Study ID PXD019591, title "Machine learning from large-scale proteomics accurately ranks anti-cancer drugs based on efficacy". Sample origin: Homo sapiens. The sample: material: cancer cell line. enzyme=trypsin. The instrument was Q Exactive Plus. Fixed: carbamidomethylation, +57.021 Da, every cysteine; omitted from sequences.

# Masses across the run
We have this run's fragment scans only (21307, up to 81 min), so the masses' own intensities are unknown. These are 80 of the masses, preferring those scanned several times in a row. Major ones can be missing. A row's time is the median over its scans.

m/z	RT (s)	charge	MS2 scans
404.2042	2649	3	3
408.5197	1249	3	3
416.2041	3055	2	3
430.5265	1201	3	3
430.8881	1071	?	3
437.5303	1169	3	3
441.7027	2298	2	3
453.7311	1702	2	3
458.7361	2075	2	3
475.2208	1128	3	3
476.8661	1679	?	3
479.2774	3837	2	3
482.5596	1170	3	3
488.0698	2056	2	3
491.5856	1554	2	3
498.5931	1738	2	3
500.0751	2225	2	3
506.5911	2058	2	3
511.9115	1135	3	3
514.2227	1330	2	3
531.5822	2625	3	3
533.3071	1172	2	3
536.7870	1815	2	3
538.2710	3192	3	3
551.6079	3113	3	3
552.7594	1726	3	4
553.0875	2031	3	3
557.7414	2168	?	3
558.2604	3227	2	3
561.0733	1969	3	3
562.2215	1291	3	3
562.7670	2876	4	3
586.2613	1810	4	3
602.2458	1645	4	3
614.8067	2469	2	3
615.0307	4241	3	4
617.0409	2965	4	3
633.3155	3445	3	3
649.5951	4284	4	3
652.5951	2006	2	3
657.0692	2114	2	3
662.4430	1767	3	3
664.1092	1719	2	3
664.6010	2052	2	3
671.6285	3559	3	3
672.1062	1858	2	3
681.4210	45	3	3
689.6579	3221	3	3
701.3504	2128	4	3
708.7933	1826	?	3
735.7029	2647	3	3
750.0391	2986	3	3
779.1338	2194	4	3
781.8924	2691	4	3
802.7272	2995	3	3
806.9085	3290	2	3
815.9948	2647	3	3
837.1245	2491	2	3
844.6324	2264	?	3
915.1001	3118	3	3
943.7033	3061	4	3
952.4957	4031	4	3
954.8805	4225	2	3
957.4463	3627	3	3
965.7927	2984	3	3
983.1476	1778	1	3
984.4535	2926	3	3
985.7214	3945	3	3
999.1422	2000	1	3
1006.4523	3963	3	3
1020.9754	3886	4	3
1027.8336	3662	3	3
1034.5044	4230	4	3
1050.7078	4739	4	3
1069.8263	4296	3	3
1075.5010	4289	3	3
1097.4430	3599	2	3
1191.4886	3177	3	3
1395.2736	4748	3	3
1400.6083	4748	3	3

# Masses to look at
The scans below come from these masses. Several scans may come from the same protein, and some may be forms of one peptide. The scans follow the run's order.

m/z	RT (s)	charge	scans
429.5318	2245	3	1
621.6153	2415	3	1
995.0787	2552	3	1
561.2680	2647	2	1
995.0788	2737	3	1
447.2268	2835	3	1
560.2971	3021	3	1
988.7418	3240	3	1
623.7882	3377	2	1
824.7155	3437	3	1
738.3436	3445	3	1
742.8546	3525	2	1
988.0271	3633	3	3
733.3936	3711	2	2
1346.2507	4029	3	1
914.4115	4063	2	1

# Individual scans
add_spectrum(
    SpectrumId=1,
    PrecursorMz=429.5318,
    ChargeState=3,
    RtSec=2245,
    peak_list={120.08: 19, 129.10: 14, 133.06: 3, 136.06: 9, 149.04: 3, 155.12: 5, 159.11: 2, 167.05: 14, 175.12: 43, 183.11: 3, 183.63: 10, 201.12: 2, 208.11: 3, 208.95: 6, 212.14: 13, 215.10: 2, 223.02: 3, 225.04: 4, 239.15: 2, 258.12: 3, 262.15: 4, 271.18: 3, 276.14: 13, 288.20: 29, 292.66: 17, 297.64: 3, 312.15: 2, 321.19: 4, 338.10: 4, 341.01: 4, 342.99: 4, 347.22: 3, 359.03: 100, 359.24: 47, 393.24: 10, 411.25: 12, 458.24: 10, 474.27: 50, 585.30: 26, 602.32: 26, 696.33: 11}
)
Best hit: M[Oxidation]KS[Phospho]LEQDALR, very high
Source protein: Protein scribble homolog (SCRIB, Q14160)
Ions assigned: y1 = 175.12; b2-CH4SO = 212.14; b2-H2O = 258.12; y2-NH3 = 271.18; b2 = 276.14; y2 = 288.20; y5-H2O^2+ = 292.66; y3 = 359.24; b4-H3PO4 = 458.24; y4 = 474.27; y5-NH3 = 585.30; y5 = 602.32

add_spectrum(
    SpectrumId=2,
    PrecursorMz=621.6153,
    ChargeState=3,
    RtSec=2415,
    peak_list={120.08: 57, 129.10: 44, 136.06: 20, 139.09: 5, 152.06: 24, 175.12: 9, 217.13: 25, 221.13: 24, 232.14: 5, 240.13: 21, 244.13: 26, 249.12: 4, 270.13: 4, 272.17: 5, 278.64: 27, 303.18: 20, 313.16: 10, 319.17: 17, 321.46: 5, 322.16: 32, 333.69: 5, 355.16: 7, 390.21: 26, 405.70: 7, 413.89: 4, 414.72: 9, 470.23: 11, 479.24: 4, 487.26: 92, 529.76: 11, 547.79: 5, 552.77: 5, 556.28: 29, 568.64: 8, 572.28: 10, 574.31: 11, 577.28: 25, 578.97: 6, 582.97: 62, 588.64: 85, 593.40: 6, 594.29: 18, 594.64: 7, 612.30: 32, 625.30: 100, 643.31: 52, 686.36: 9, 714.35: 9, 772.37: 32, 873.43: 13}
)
Best hit: EKDKEPFTFSS[Phospho]PASGR, high
Source protein: Transcription initiation factor TFIID subunit 2 (TAF2, Q6P1X5)
Ions assigned: Imm-F = 120.08; y1 = 175.12; internal FT-CO = 221.13; y2 = 232.14; b2-H2O = 240.13; y5^2+ = 244.13; internal FT = 249.12; y6-H3PO4^2+ = 278.64; y3 = 319.17; y7-H3PO4^2+ = 322.16; b3-H2O = 355.16; y4 = 390.21; y5-NH3 = 470.23; b8-H2O^2+ = 479.24; y5 = 487.26; b9-H2O^2+ = 552.77; y6-H3PO4 = 556.28; b5-H2O = 612.30; y7-H3PO4 = 643.31

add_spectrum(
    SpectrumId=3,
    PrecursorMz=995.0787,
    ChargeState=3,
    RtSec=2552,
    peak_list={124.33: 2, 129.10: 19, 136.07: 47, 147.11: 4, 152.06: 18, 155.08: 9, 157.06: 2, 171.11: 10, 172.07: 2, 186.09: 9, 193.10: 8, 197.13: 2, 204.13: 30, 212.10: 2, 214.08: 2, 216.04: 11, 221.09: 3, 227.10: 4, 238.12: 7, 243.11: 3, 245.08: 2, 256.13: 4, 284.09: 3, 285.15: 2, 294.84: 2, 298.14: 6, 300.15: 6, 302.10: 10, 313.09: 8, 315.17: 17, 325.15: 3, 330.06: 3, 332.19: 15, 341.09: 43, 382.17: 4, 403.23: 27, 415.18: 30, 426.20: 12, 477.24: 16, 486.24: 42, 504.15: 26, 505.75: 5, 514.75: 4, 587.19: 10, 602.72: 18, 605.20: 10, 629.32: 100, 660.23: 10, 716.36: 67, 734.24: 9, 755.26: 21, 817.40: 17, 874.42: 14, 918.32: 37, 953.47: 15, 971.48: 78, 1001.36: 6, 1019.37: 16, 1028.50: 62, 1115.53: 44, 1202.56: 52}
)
Best hit: LGEDPY[Phospho]YTENGGGQGYSSGPGTSPEAQGK, high
Source protein: Hematopoietic progenitor cell antigen CD34 (CD34, P28906)
Ions assigned: y1-H2O = 129.10; y1 = 147.11; internal GP = 155.08; b2 = 171.11; internal NG = 172.07; internal GQ = 186.09; internal GY-CO = 193.10; y2 = 204.13; internal GPG = 212.10; Imm-Y(ph) = 216.04; internal GY = 221.09; internal PE = 227.10; internal PGT-H2O = 238.12; internal GGQ = 243.11; internal ED = 245.08; internal PGT = 256.13; internal GED-H2O = 284.09; internal PEA = 298.14; internal GED = 302.10; internal PY[Phospho]-CO = 313.09; y6^2+ = 315.17; y3 = 332.19; internal PY[Phospho] = 341.09; y4 = 403.23; b4 = 415.18; internal PEAQ = 426.20; y10-H2O^2+ = 477.24; y10^2+ = 486.24; internal PY[Phospho]Y = 504.15; y11-H2O^2+ = 505.75; y11^2+ = 514.75; internal PY[Phospho]YT = 605.20; y6 = 629.32; y7 = 716.36; internal PY[Phospho]YTE = 734.24; b6 = 755.26; y8 = 817.40; y9 = 874.42; b7 = 918.32; y10-H2O = 953.47; y10 = 971.48; b8-H2O = 1001.36; b8 = 1019.37; y11 = 1028.50; y12 = 1115.53; y13 = 1202.56

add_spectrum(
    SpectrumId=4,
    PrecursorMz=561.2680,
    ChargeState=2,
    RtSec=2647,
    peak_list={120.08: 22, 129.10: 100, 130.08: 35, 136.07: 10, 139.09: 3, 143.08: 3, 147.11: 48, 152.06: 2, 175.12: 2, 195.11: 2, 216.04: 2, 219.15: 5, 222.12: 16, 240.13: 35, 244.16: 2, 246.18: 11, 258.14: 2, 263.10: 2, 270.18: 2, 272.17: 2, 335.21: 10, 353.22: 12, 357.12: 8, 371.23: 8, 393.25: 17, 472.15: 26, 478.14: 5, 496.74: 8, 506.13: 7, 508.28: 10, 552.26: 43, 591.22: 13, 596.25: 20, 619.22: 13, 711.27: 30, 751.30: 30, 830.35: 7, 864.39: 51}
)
Best hit: EKLY[Phospho]DFVK, very high
Source protein: Phosphatidylinositol 3,4,5-trisphosphate 5-phosphatase 1 (INPP5D, Q92835)
Ions assigned: Imm-F = 120.08; y1-H2O = 129.10; y1-NH3 = 130.08; y1 = 147.11; Imm-Y(ph) = 216.04; b2-H2O = 240.13; y2 = 246.18; b2 = 258.14; internal DF = 263.10; b3-H2O = 353.22; internal LY[Phospho] = 357.12; b3 = 371.23; y3 = 393.25; internal LY[Phospho]D = 472.15; y7^2+ = 496.74; internal Y[Phospho]DF = 506.13; y4 = 508.28; prec-H2O^2+ = 552.26; b4-H2O = 596.25; internal LY[Phospho]DF = 619.22; b5-H2O = 711.27; y5 = 751.30; y6 = 864.39

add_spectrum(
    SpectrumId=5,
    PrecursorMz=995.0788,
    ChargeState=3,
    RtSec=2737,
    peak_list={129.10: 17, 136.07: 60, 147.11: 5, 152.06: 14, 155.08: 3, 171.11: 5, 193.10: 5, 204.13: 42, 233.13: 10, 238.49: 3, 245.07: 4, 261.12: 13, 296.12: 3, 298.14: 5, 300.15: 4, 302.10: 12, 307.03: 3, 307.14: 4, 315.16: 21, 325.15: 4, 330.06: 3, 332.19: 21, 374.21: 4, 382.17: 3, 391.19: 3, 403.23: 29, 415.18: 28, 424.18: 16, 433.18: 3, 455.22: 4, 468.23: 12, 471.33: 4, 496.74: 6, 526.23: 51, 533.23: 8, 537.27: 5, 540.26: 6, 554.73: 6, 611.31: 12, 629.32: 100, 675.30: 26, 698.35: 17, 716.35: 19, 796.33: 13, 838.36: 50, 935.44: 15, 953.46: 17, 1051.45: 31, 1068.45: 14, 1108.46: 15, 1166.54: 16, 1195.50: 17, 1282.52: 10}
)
The same precursor as scan 3, but 3 min later. A modification may sit on another residue here, which would move the fragments between the two sites. Recurring here: scan 3's b2, b4, y1, y2, y3, y4, y6 and y6^2+.
Best hit: LGEDPYYTENGGGQGYSSGPGTS[Phospho]PEAQGK, high
Source protein: Hematopoietic progenitor cell antigen CD34 (CD34, P28906)
Ions assigned: y1-H2O = 129.10; Imm-Y = 136.07; y1 = 147.11; internal GP = 155.08; b2 = 171.11; y2 = 204.13; internal PY-CO = 233.13; internal ED = 245.07; internal PY = 261.12; internal PEA = 298.14; b3 = 300.15; internal GED = 302.10; y6^2+ = 315.16; y3 = 332.19; y4 = 403.23; b4 = 415.18; internal PYY = 424.18; y10^2+ = 526.23; y11^2+ = 554.73; y6-H2O = 611.31; y6 = 629.32; b6 = 675.30; y7-H3PO4 = 698.35; y7 = 796.33; b7 = 838.36; y10-H3PO4 = 953.46; y10 = 1051.45; b9 = 1068.45; y11 = 1108.46; y12 = 1195.50; y13 = 1282.52

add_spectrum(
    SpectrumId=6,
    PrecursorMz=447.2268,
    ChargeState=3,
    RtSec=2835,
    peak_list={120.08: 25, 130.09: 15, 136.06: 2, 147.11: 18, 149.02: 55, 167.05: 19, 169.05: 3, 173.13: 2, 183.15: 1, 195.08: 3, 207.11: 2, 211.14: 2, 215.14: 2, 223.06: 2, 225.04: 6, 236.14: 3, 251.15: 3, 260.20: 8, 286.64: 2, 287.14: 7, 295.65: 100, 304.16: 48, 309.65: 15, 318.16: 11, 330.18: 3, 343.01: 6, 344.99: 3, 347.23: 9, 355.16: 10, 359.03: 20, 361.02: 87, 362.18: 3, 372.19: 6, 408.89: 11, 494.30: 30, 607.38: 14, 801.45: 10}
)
Best hit: KENPS[Phospho]PLFSIK, very high
Source protein: PHD and RING finger domain-containing protein 1 (PHRF1, Q9P1Y6)
Ions assigned: Imm-F = 120.08; y1-NH3 = 130.09; y1 = 147.11; y2 = 260.20; b6-H3PO4^2+ = 318.16; y3 = 347.23; b3-NH3 = 355.16; b3 = 372.19; y4 = 494.30; y5 = 607.38

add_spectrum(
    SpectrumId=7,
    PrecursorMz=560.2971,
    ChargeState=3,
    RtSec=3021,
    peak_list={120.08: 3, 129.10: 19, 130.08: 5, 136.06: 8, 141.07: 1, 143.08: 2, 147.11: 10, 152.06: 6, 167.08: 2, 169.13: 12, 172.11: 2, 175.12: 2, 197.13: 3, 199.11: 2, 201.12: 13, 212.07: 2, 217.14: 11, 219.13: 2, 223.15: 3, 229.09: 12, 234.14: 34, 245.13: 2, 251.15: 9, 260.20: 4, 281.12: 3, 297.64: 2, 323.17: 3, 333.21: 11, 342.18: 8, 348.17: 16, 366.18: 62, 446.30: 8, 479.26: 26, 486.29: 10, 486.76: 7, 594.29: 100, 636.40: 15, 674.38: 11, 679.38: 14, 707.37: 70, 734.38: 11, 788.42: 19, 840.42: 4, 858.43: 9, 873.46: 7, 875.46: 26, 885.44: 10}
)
Best hit: DIHLDLPSNNNLVSK, very high
Source protein: Protein SON (SON, P18583)
Ions assigned: y1-H2O = 129.10; y1-NH3 = 130.08; y1 = 147.11; a2 = 201.12; internal IH-CO = 223.15; internal NN = 229.09; y2 = 234.14; internal IH = 251.15; b5^2+ = 297.64; y3 = 333.21; internal NNL = 342.18; b3-H2O = 348.17; b3 = 366.18; y4 = 446.30; b4 = 479.26; y9^2+ = 486.76; b5 = 594.29; y6 = 674.38; a6 = 679.38; b6 = 707.37; y7 = 788.42; y8-NH3 = 858.43; y8 = 875.46

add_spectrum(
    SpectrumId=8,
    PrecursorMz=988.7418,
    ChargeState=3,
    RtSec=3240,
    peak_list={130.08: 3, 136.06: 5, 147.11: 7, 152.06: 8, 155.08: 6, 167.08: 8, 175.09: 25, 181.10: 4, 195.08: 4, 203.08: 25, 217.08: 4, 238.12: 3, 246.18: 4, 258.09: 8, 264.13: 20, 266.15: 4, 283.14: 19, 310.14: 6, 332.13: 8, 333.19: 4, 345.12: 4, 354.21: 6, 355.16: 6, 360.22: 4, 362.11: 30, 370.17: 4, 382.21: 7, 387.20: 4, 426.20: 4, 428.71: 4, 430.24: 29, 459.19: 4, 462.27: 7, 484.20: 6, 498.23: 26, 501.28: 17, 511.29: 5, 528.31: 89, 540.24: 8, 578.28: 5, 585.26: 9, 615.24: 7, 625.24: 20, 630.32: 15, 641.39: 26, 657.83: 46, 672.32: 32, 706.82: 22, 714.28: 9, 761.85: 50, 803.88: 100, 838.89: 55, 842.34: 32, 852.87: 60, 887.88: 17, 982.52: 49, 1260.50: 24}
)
Best hit: MAESPCSPSGQQPPS[Phospho]PPS[Phospho]PDELPANVK, high
Source protein: Protein scribble homolog (SCRIB, Q14160)
Ions assigned: y1-NH3 = 130.08; y1 = 147.11; a2 = 175.09; b2 = 203.08; internal ES = 217.08; y2 = 246.18; internal PC = 258.09; internal PAN = 283.14; b3 = 332.13; internal SPC = 345.12; y3 = 360.22; internal PPS[Phospho] = 362.11; internal PSGQ = 370.17; internal PANV = 382.21; internal PSGQQ = 498.23; y5-NH3 = 511.29; y5 = 528.31; y6 = 641.39; y12^2+ = 672.32; y13-H3PO4^2+ = 706.82; y15-H3PO4^2+ = 803.88; y15^2+ = 852.87; y9 = 982.52; b12 = 1260.50

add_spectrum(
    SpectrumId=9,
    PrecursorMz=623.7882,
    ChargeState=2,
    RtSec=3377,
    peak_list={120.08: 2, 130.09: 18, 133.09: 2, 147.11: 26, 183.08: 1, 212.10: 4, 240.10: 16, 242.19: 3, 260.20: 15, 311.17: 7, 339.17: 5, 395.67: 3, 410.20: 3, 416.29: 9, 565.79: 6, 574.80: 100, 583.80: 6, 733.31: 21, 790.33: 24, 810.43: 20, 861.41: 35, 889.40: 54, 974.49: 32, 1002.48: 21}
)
Best hit: not identified

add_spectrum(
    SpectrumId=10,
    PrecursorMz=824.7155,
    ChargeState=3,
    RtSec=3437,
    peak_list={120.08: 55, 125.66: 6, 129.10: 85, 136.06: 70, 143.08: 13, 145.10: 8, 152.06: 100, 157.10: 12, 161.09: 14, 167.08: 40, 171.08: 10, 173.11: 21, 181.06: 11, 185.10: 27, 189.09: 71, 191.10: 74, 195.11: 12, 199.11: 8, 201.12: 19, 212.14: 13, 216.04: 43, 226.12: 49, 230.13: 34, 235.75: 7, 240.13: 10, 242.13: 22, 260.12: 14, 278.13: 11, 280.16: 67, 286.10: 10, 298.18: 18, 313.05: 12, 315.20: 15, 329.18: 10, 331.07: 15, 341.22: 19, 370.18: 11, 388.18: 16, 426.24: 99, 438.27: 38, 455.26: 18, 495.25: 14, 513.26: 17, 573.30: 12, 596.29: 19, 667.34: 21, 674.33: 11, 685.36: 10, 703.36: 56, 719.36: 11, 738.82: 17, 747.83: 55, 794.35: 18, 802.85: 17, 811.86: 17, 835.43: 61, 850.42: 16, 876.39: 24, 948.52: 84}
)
Best hit: KTPQGPPEIYS[Phospho]DTQFPSLQSTA, low; KTPQGPPEIY[Phospho]SDTQFPSLQSTA, very low
Source protein: Protein CDV3 homolog (CDV3, Q9UKY7)
Ions assigned, taking the likeliest candidate: Imm-F = 120.08; y2 = 191.10; b2-H2O = 212.14; y3-H2O = 260.12; y3 = 278.13; internal PSL-H2O = 280.16; internal PSL = 298.18; internal SLQ = 329.18; y4-H2O = 388.18; internal PSLQ = 426.24; b4 = 455.26; b5-NH3 = 495.25; internal PSLQS = 513.26; y7-H2O = 685.36; y7 = 703.36; b13-H2O^2+ = 738.82; b13^2+ = 747.83; b14-H2O^2+ = 802.85; b14^2+ = 811.86; b8 = 835.43; y8 = 850.42; b15-H2O^2+ = 876.39; b9 = 948.52

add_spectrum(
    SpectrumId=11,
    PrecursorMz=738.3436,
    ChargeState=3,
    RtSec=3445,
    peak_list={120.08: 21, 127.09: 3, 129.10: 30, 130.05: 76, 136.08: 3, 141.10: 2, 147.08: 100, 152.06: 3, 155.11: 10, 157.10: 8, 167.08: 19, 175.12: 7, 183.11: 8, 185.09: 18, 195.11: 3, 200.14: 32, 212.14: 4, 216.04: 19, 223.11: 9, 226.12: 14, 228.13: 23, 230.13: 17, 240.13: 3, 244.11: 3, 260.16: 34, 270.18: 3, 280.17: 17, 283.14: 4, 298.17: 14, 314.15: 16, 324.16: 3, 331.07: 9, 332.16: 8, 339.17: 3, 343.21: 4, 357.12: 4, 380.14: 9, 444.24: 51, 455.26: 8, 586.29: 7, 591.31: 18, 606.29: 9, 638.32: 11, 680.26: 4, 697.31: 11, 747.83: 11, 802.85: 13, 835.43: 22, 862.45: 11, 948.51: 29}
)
Best hit: KTPQGPPEIYS[Phospho]DTQFPSLQ, low; KTPQGPPEIY[Phospho]SDTQFPSLQ, low
Source protein: Protein CDV3 homolog (CDV3, Q9UKY7)
Ions assigned, taking the likeliest candidate: Imm-F = 120.08; y1-NH3 = 130.05; Imm-Y = 136.08; y1 = 147.08; internal PS-CO = 157.10; internal PS-H2O = 167.08; internal PS = 185.09; internal PP = 195.11; b2-H2O = 212.14; internal PQ = 226.12; b4^2+ = 228.13; y2 = 260.16; internal PSL-H2O = 280.17; internal PQG = 283.14; internal PSL = 298.17; internal FPS-H2O = 314.15; internal PPE = 324.16; internal YS[Phospho] = 331.07; internal FPS = 332.16; y4 = 444.24; b4 = 455.26; y5 = 591.31; internal PQGPPE = 606.29; b12^2+ = 697.31; b13^2+ = 747.83; b14-H2O^2+ = 802.85; b8 = 835.43; b9 = 948.51

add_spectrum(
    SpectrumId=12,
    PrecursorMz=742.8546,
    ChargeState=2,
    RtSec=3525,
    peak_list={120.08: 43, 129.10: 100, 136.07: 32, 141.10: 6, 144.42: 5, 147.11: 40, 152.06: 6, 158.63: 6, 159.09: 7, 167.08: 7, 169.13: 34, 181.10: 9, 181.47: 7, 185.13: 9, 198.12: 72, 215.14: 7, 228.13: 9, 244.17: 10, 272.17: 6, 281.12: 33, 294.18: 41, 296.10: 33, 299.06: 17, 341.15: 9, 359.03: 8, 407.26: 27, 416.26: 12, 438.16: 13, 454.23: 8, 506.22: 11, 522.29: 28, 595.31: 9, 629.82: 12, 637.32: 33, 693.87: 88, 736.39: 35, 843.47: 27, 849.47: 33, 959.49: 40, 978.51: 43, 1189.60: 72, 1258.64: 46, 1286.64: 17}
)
Best hit: KS[Phospho]PNELVDDLFK, very high
Source protein: NSFL1 cofactor p47 (NSFL1C, Q9UNZ2)
Ions assigned: Imm-F = 120.08; y1-H2O = 129.10; y1 = 147.11; b2-H3PO4 = 198.12; y2 = 294.18; b2 = 296.10; internal PNE = 341.15; y3 = 407.26; internal PNEL = 454.23; y4 = 522.29; y10^2+ = 595.31; y11-H3PO4^2+ = 629.82; y5 = 637.32; prec-H3PO4^2+ = 693.87; y6 = 736.39; y7 = 849.47; y8 = 978.51; y10 = 1189.60; y11-H3PO4 = 1258.64

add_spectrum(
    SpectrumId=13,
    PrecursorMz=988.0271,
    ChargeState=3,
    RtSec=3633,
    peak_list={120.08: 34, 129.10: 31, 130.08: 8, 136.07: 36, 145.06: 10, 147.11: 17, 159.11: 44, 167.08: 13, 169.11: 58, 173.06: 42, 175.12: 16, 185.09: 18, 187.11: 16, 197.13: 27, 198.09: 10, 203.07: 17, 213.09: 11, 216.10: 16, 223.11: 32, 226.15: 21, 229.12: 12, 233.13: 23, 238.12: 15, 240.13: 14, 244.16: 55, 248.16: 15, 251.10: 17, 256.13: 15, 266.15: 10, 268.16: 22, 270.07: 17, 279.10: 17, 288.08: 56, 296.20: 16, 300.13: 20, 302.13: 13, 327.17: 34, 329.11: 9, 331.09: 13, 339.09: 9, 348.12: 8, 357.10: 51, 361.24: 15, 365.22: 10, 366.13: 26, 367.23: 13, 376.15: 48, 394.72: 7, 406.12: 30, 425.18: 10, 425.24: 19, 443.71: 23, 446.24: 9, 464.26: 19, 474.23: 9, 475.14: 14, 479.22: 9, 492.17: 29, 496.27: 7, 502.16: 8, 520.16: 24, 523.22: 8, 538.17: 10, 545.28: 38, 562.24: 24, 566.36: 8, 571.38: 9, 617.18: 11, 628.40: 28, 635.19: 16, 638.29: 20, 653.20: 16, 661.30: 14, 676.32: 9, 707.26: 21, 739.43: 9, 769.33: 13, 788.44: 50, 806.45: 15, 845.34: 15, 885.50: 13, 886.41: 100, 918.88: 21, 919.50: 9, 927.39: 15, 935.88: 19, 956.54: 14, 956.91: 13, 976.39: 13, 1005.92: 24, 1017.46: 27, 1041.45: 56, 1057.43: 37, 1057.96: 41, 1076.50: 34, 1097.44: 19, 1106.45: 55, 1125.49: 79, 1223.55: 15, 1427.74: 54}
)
Best hit: DGDSYDPYDFS[Phospho]DTEEEMPQVHT[Phospho]PK, moderate; DGDSYDPYDFSDT[Phospho]EEEMPQVHT[Phospho]PK, very low
Source protein: DNA replication licensing factor MCM3 (MCM3, P25205)
Ions assigned, taking the likeliest candidate: Imm-F = 120.08; y1-H2O = 129.10; Imm-Y = 136.07; a2 = 145.06; y1 = 147.11; b2 = 173.06; y2 = 244.16; b3-H2O = 270.07; b3 = 288.08; internal DSY-H2O = 348.12; b4-H2O = 357.10; internal DSY = 366.13; internal YDP = 376.15; y7-H3PO4^2+ = 394.72; y3 = 425.18; y7^2+ = 443.71; y4-H3PO4 = 464.26; b5-H2O = 520.16; internal PYDF = 523.22; b5 = 538.17; y4 = 562.24; b6-H2O = 635.19; b6 = 653.20; y5 = 661.30; y7-H3PO4 = 788.44; y14-H3PO4^2+ = 845.34; y7 = 886.41; y15-H3PO4^2+ = 918.88; y16-H3PO4^2+ = 976.39; y8 = 1017.46; y18-H3PO4^2+ = 1106.45

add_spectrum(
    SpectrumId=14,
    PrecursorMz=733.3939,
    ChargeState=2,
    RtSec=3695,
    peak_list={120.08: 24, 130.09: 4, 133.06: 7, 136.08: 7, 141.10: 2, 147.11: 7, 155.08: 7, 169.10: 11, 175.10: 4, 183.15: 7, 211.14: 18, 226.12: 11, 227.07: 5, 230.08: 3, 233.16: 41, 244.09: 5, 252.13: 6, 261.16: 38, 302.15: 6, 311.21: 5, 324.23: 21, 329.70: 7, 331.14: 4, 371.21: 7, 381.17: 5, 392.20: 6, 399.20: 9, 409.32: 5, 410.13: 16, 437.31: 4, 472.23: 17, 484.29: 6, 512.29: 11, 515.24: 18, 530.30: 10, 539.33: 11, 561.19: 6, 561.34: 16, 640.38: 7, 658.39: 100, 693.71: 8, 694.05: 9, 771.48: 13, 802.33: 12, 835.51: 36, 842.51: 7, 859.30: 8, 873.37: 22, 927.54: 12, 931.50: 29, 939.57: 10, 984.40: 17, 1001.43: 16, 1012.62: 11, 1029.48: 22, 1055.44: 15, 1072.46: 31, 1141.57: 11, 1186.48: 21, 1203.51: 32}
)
Best hit: LPLLPPES[Phospho]PGPLR, high
Source protein: Protein scribble homolog (SCRIB, Q14160)
Ions assigned: a2 = 183.15; b2 = 211.14; b3 = 324.23; a4 = 409.32; b4 = 437.31; y9^2+ = 515.24; y5 = 539.33; y9-H3PO4 = 931.50; y9 = 1029.48

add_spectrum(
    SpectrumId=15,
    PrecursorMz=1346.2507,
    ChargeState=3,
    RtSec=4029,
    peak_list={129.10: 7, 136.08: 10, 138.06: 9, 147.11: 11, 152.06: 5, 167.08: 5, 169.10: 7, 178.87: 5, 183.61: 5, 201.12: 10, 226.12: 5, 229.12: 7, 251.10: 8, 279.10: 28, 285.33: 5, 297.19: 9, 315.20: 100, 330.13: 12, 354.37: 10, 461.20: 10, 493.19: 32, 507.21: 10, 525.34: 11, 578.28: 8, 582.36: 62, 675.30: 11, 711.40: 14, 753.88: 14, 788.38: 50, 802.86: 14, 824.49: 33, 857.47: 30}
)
Best hit: YDVDLSLTTQDTEHDMVISTS[Phospho]PS[Phospho]GGSEADIEGPLPAK isolated at M+1, very low; YDVDLSLTTQDTEHDMVISTS[Phospho]PSGGS[Phospho]EADIEGPLPAK isolated at M+1, very low; YDVDLSLTTQDTEHDMVIS[Phospho]TSPSGGS[Phospho]EADIEGPLPAK isolated at M+1, very low; YDVDLSLTTQDTEHDMVIS[Phospho]TSPS[Phospho]GGSEADIEGPLPAK isolated at M+1, very low
Source protein: Protein SON (SON, P18583), if the peptide is right
Ions assigned, taking the likeliest candidate: y1-H2O = 129.10; Imm-Y = 136.08; y1 = 147.11; internal PA = 169.10; y2-NH3 = 201.12; internal DL = 229.12; a2 = 251.10; b2 = 279.10; y3-H2O = 297.19; y3 = 315.20; internal DVD = 330.13; b4 = 493.19; y5 = 525.34; y6 = 582.36; b6-H2O = 675.30; y7 = 711.40; y16-H3PO4^2+ = 753.88; b7-H2O = 788.38; y16^2+ = 802.86; y8 = 824.49

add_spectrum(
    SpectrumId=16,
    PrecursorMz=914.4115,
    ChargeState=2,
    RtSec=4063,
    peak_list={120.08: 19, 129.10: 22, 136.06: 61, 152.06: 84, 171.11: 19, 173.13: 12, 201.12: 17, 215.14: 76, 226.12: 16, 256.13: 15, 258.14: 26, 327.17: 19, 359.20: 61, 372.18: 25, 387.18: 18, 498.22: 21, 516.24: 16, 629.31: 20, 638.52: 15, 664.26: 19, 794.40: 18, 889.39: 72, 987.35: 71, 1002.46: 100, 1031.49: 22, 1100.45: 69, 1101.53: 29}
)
Best hit: SGLEELVLSEMNS[Phospho]PSR, high
Source protein: GRIP1-associated protein 1 (GRIPAP1, Q4V328)
Ions assigned: internal GL = 171.11; internal LS-CO = 173.13; internal LS = 201.12; b3 = 258.14; y3 = 359.20; internal LEE = 372.18; b4 = 387.18; b5-H2O = 498.22; b5 = 516.24; b6 = 629.31; y8-H3PO4 = 889.39; y8 = 987.35; y9-H3PO4 = 1002.46; y9 = 1100.45; y10-H3PO4 = 1101.53

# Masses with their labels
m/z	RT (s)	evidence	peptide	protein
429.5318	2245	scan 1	M[Oxidation]KS[Phospho]LEQDALR	SCRIB
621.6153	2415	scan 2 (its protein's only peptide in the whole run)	EKDKEPFTFSS[Phospho]PASGR	TAF2 (rests on one peptide)
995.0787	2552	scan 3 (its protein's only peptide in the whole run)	LGEDPY[Phospho]YTENGGGQGYSSGPGTSPEAQGK	CD34 (rests on one peptide)
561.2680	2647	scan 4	EKLY[Phospho]DFVK	INPP5D
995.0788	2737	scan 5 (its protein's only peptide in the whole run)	LGEDPYYTENGGGQGYSSGPGTS[Phospho]PEAQGK	CD34 (rests on one peptide)
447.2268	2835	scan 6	KENPS[Phospho]PLFSIK	PHRF1
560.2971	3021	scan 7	DIHLDLPSNNNLVSK	SON
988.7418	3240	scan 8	MAESPCSPSGQQPPS[Phospho]PPS[Phospho]PDELPANVK	SCRIB
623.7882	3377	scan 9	unknown	-
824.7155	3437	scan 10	KTPQGPPEIYS[Phospho]DTQFPSLQSTA (site uncertain)	CDV3
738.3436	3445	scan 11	KTPQGPPEIYS[Phospho]DTQFPSLQ (site uncertain)	CDV3
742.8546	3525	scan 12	KS[Phospho]PNELVDDLFK	NSFL1C
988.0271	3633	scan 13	DGDSYDPYDFS[Phospho]DTEEEMPQVHT[Phospho]PK (site uncertain)	MCM3
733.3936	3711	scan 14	LPLLPPES[Phospho]PGPLR	SCRIB
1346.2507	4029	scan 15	YDVDLSLTTQDTEHDMVISTS[Phospho]PS[Phospho]GGSEADIEGPLPAK isolated at M+1 (only a guess)	SON, if the peptide is right
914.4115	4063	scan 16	SGLEELVLSEMNS[Phospho]PSR	GRIPAP1

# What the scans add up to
- Scans 1, 8 and 14: 3 peptides of Protein scribble homolog (SCRIB, Q14160). These scans cover residues 846-858, 1292-1318 and 1506-1515 of its 1655 residues.
- Scans 10 and 11: 2 peptides of Protein CDV3 homolog (CDV3, Q9UKY7). These scans cover residues 181-202 of its 258 residues.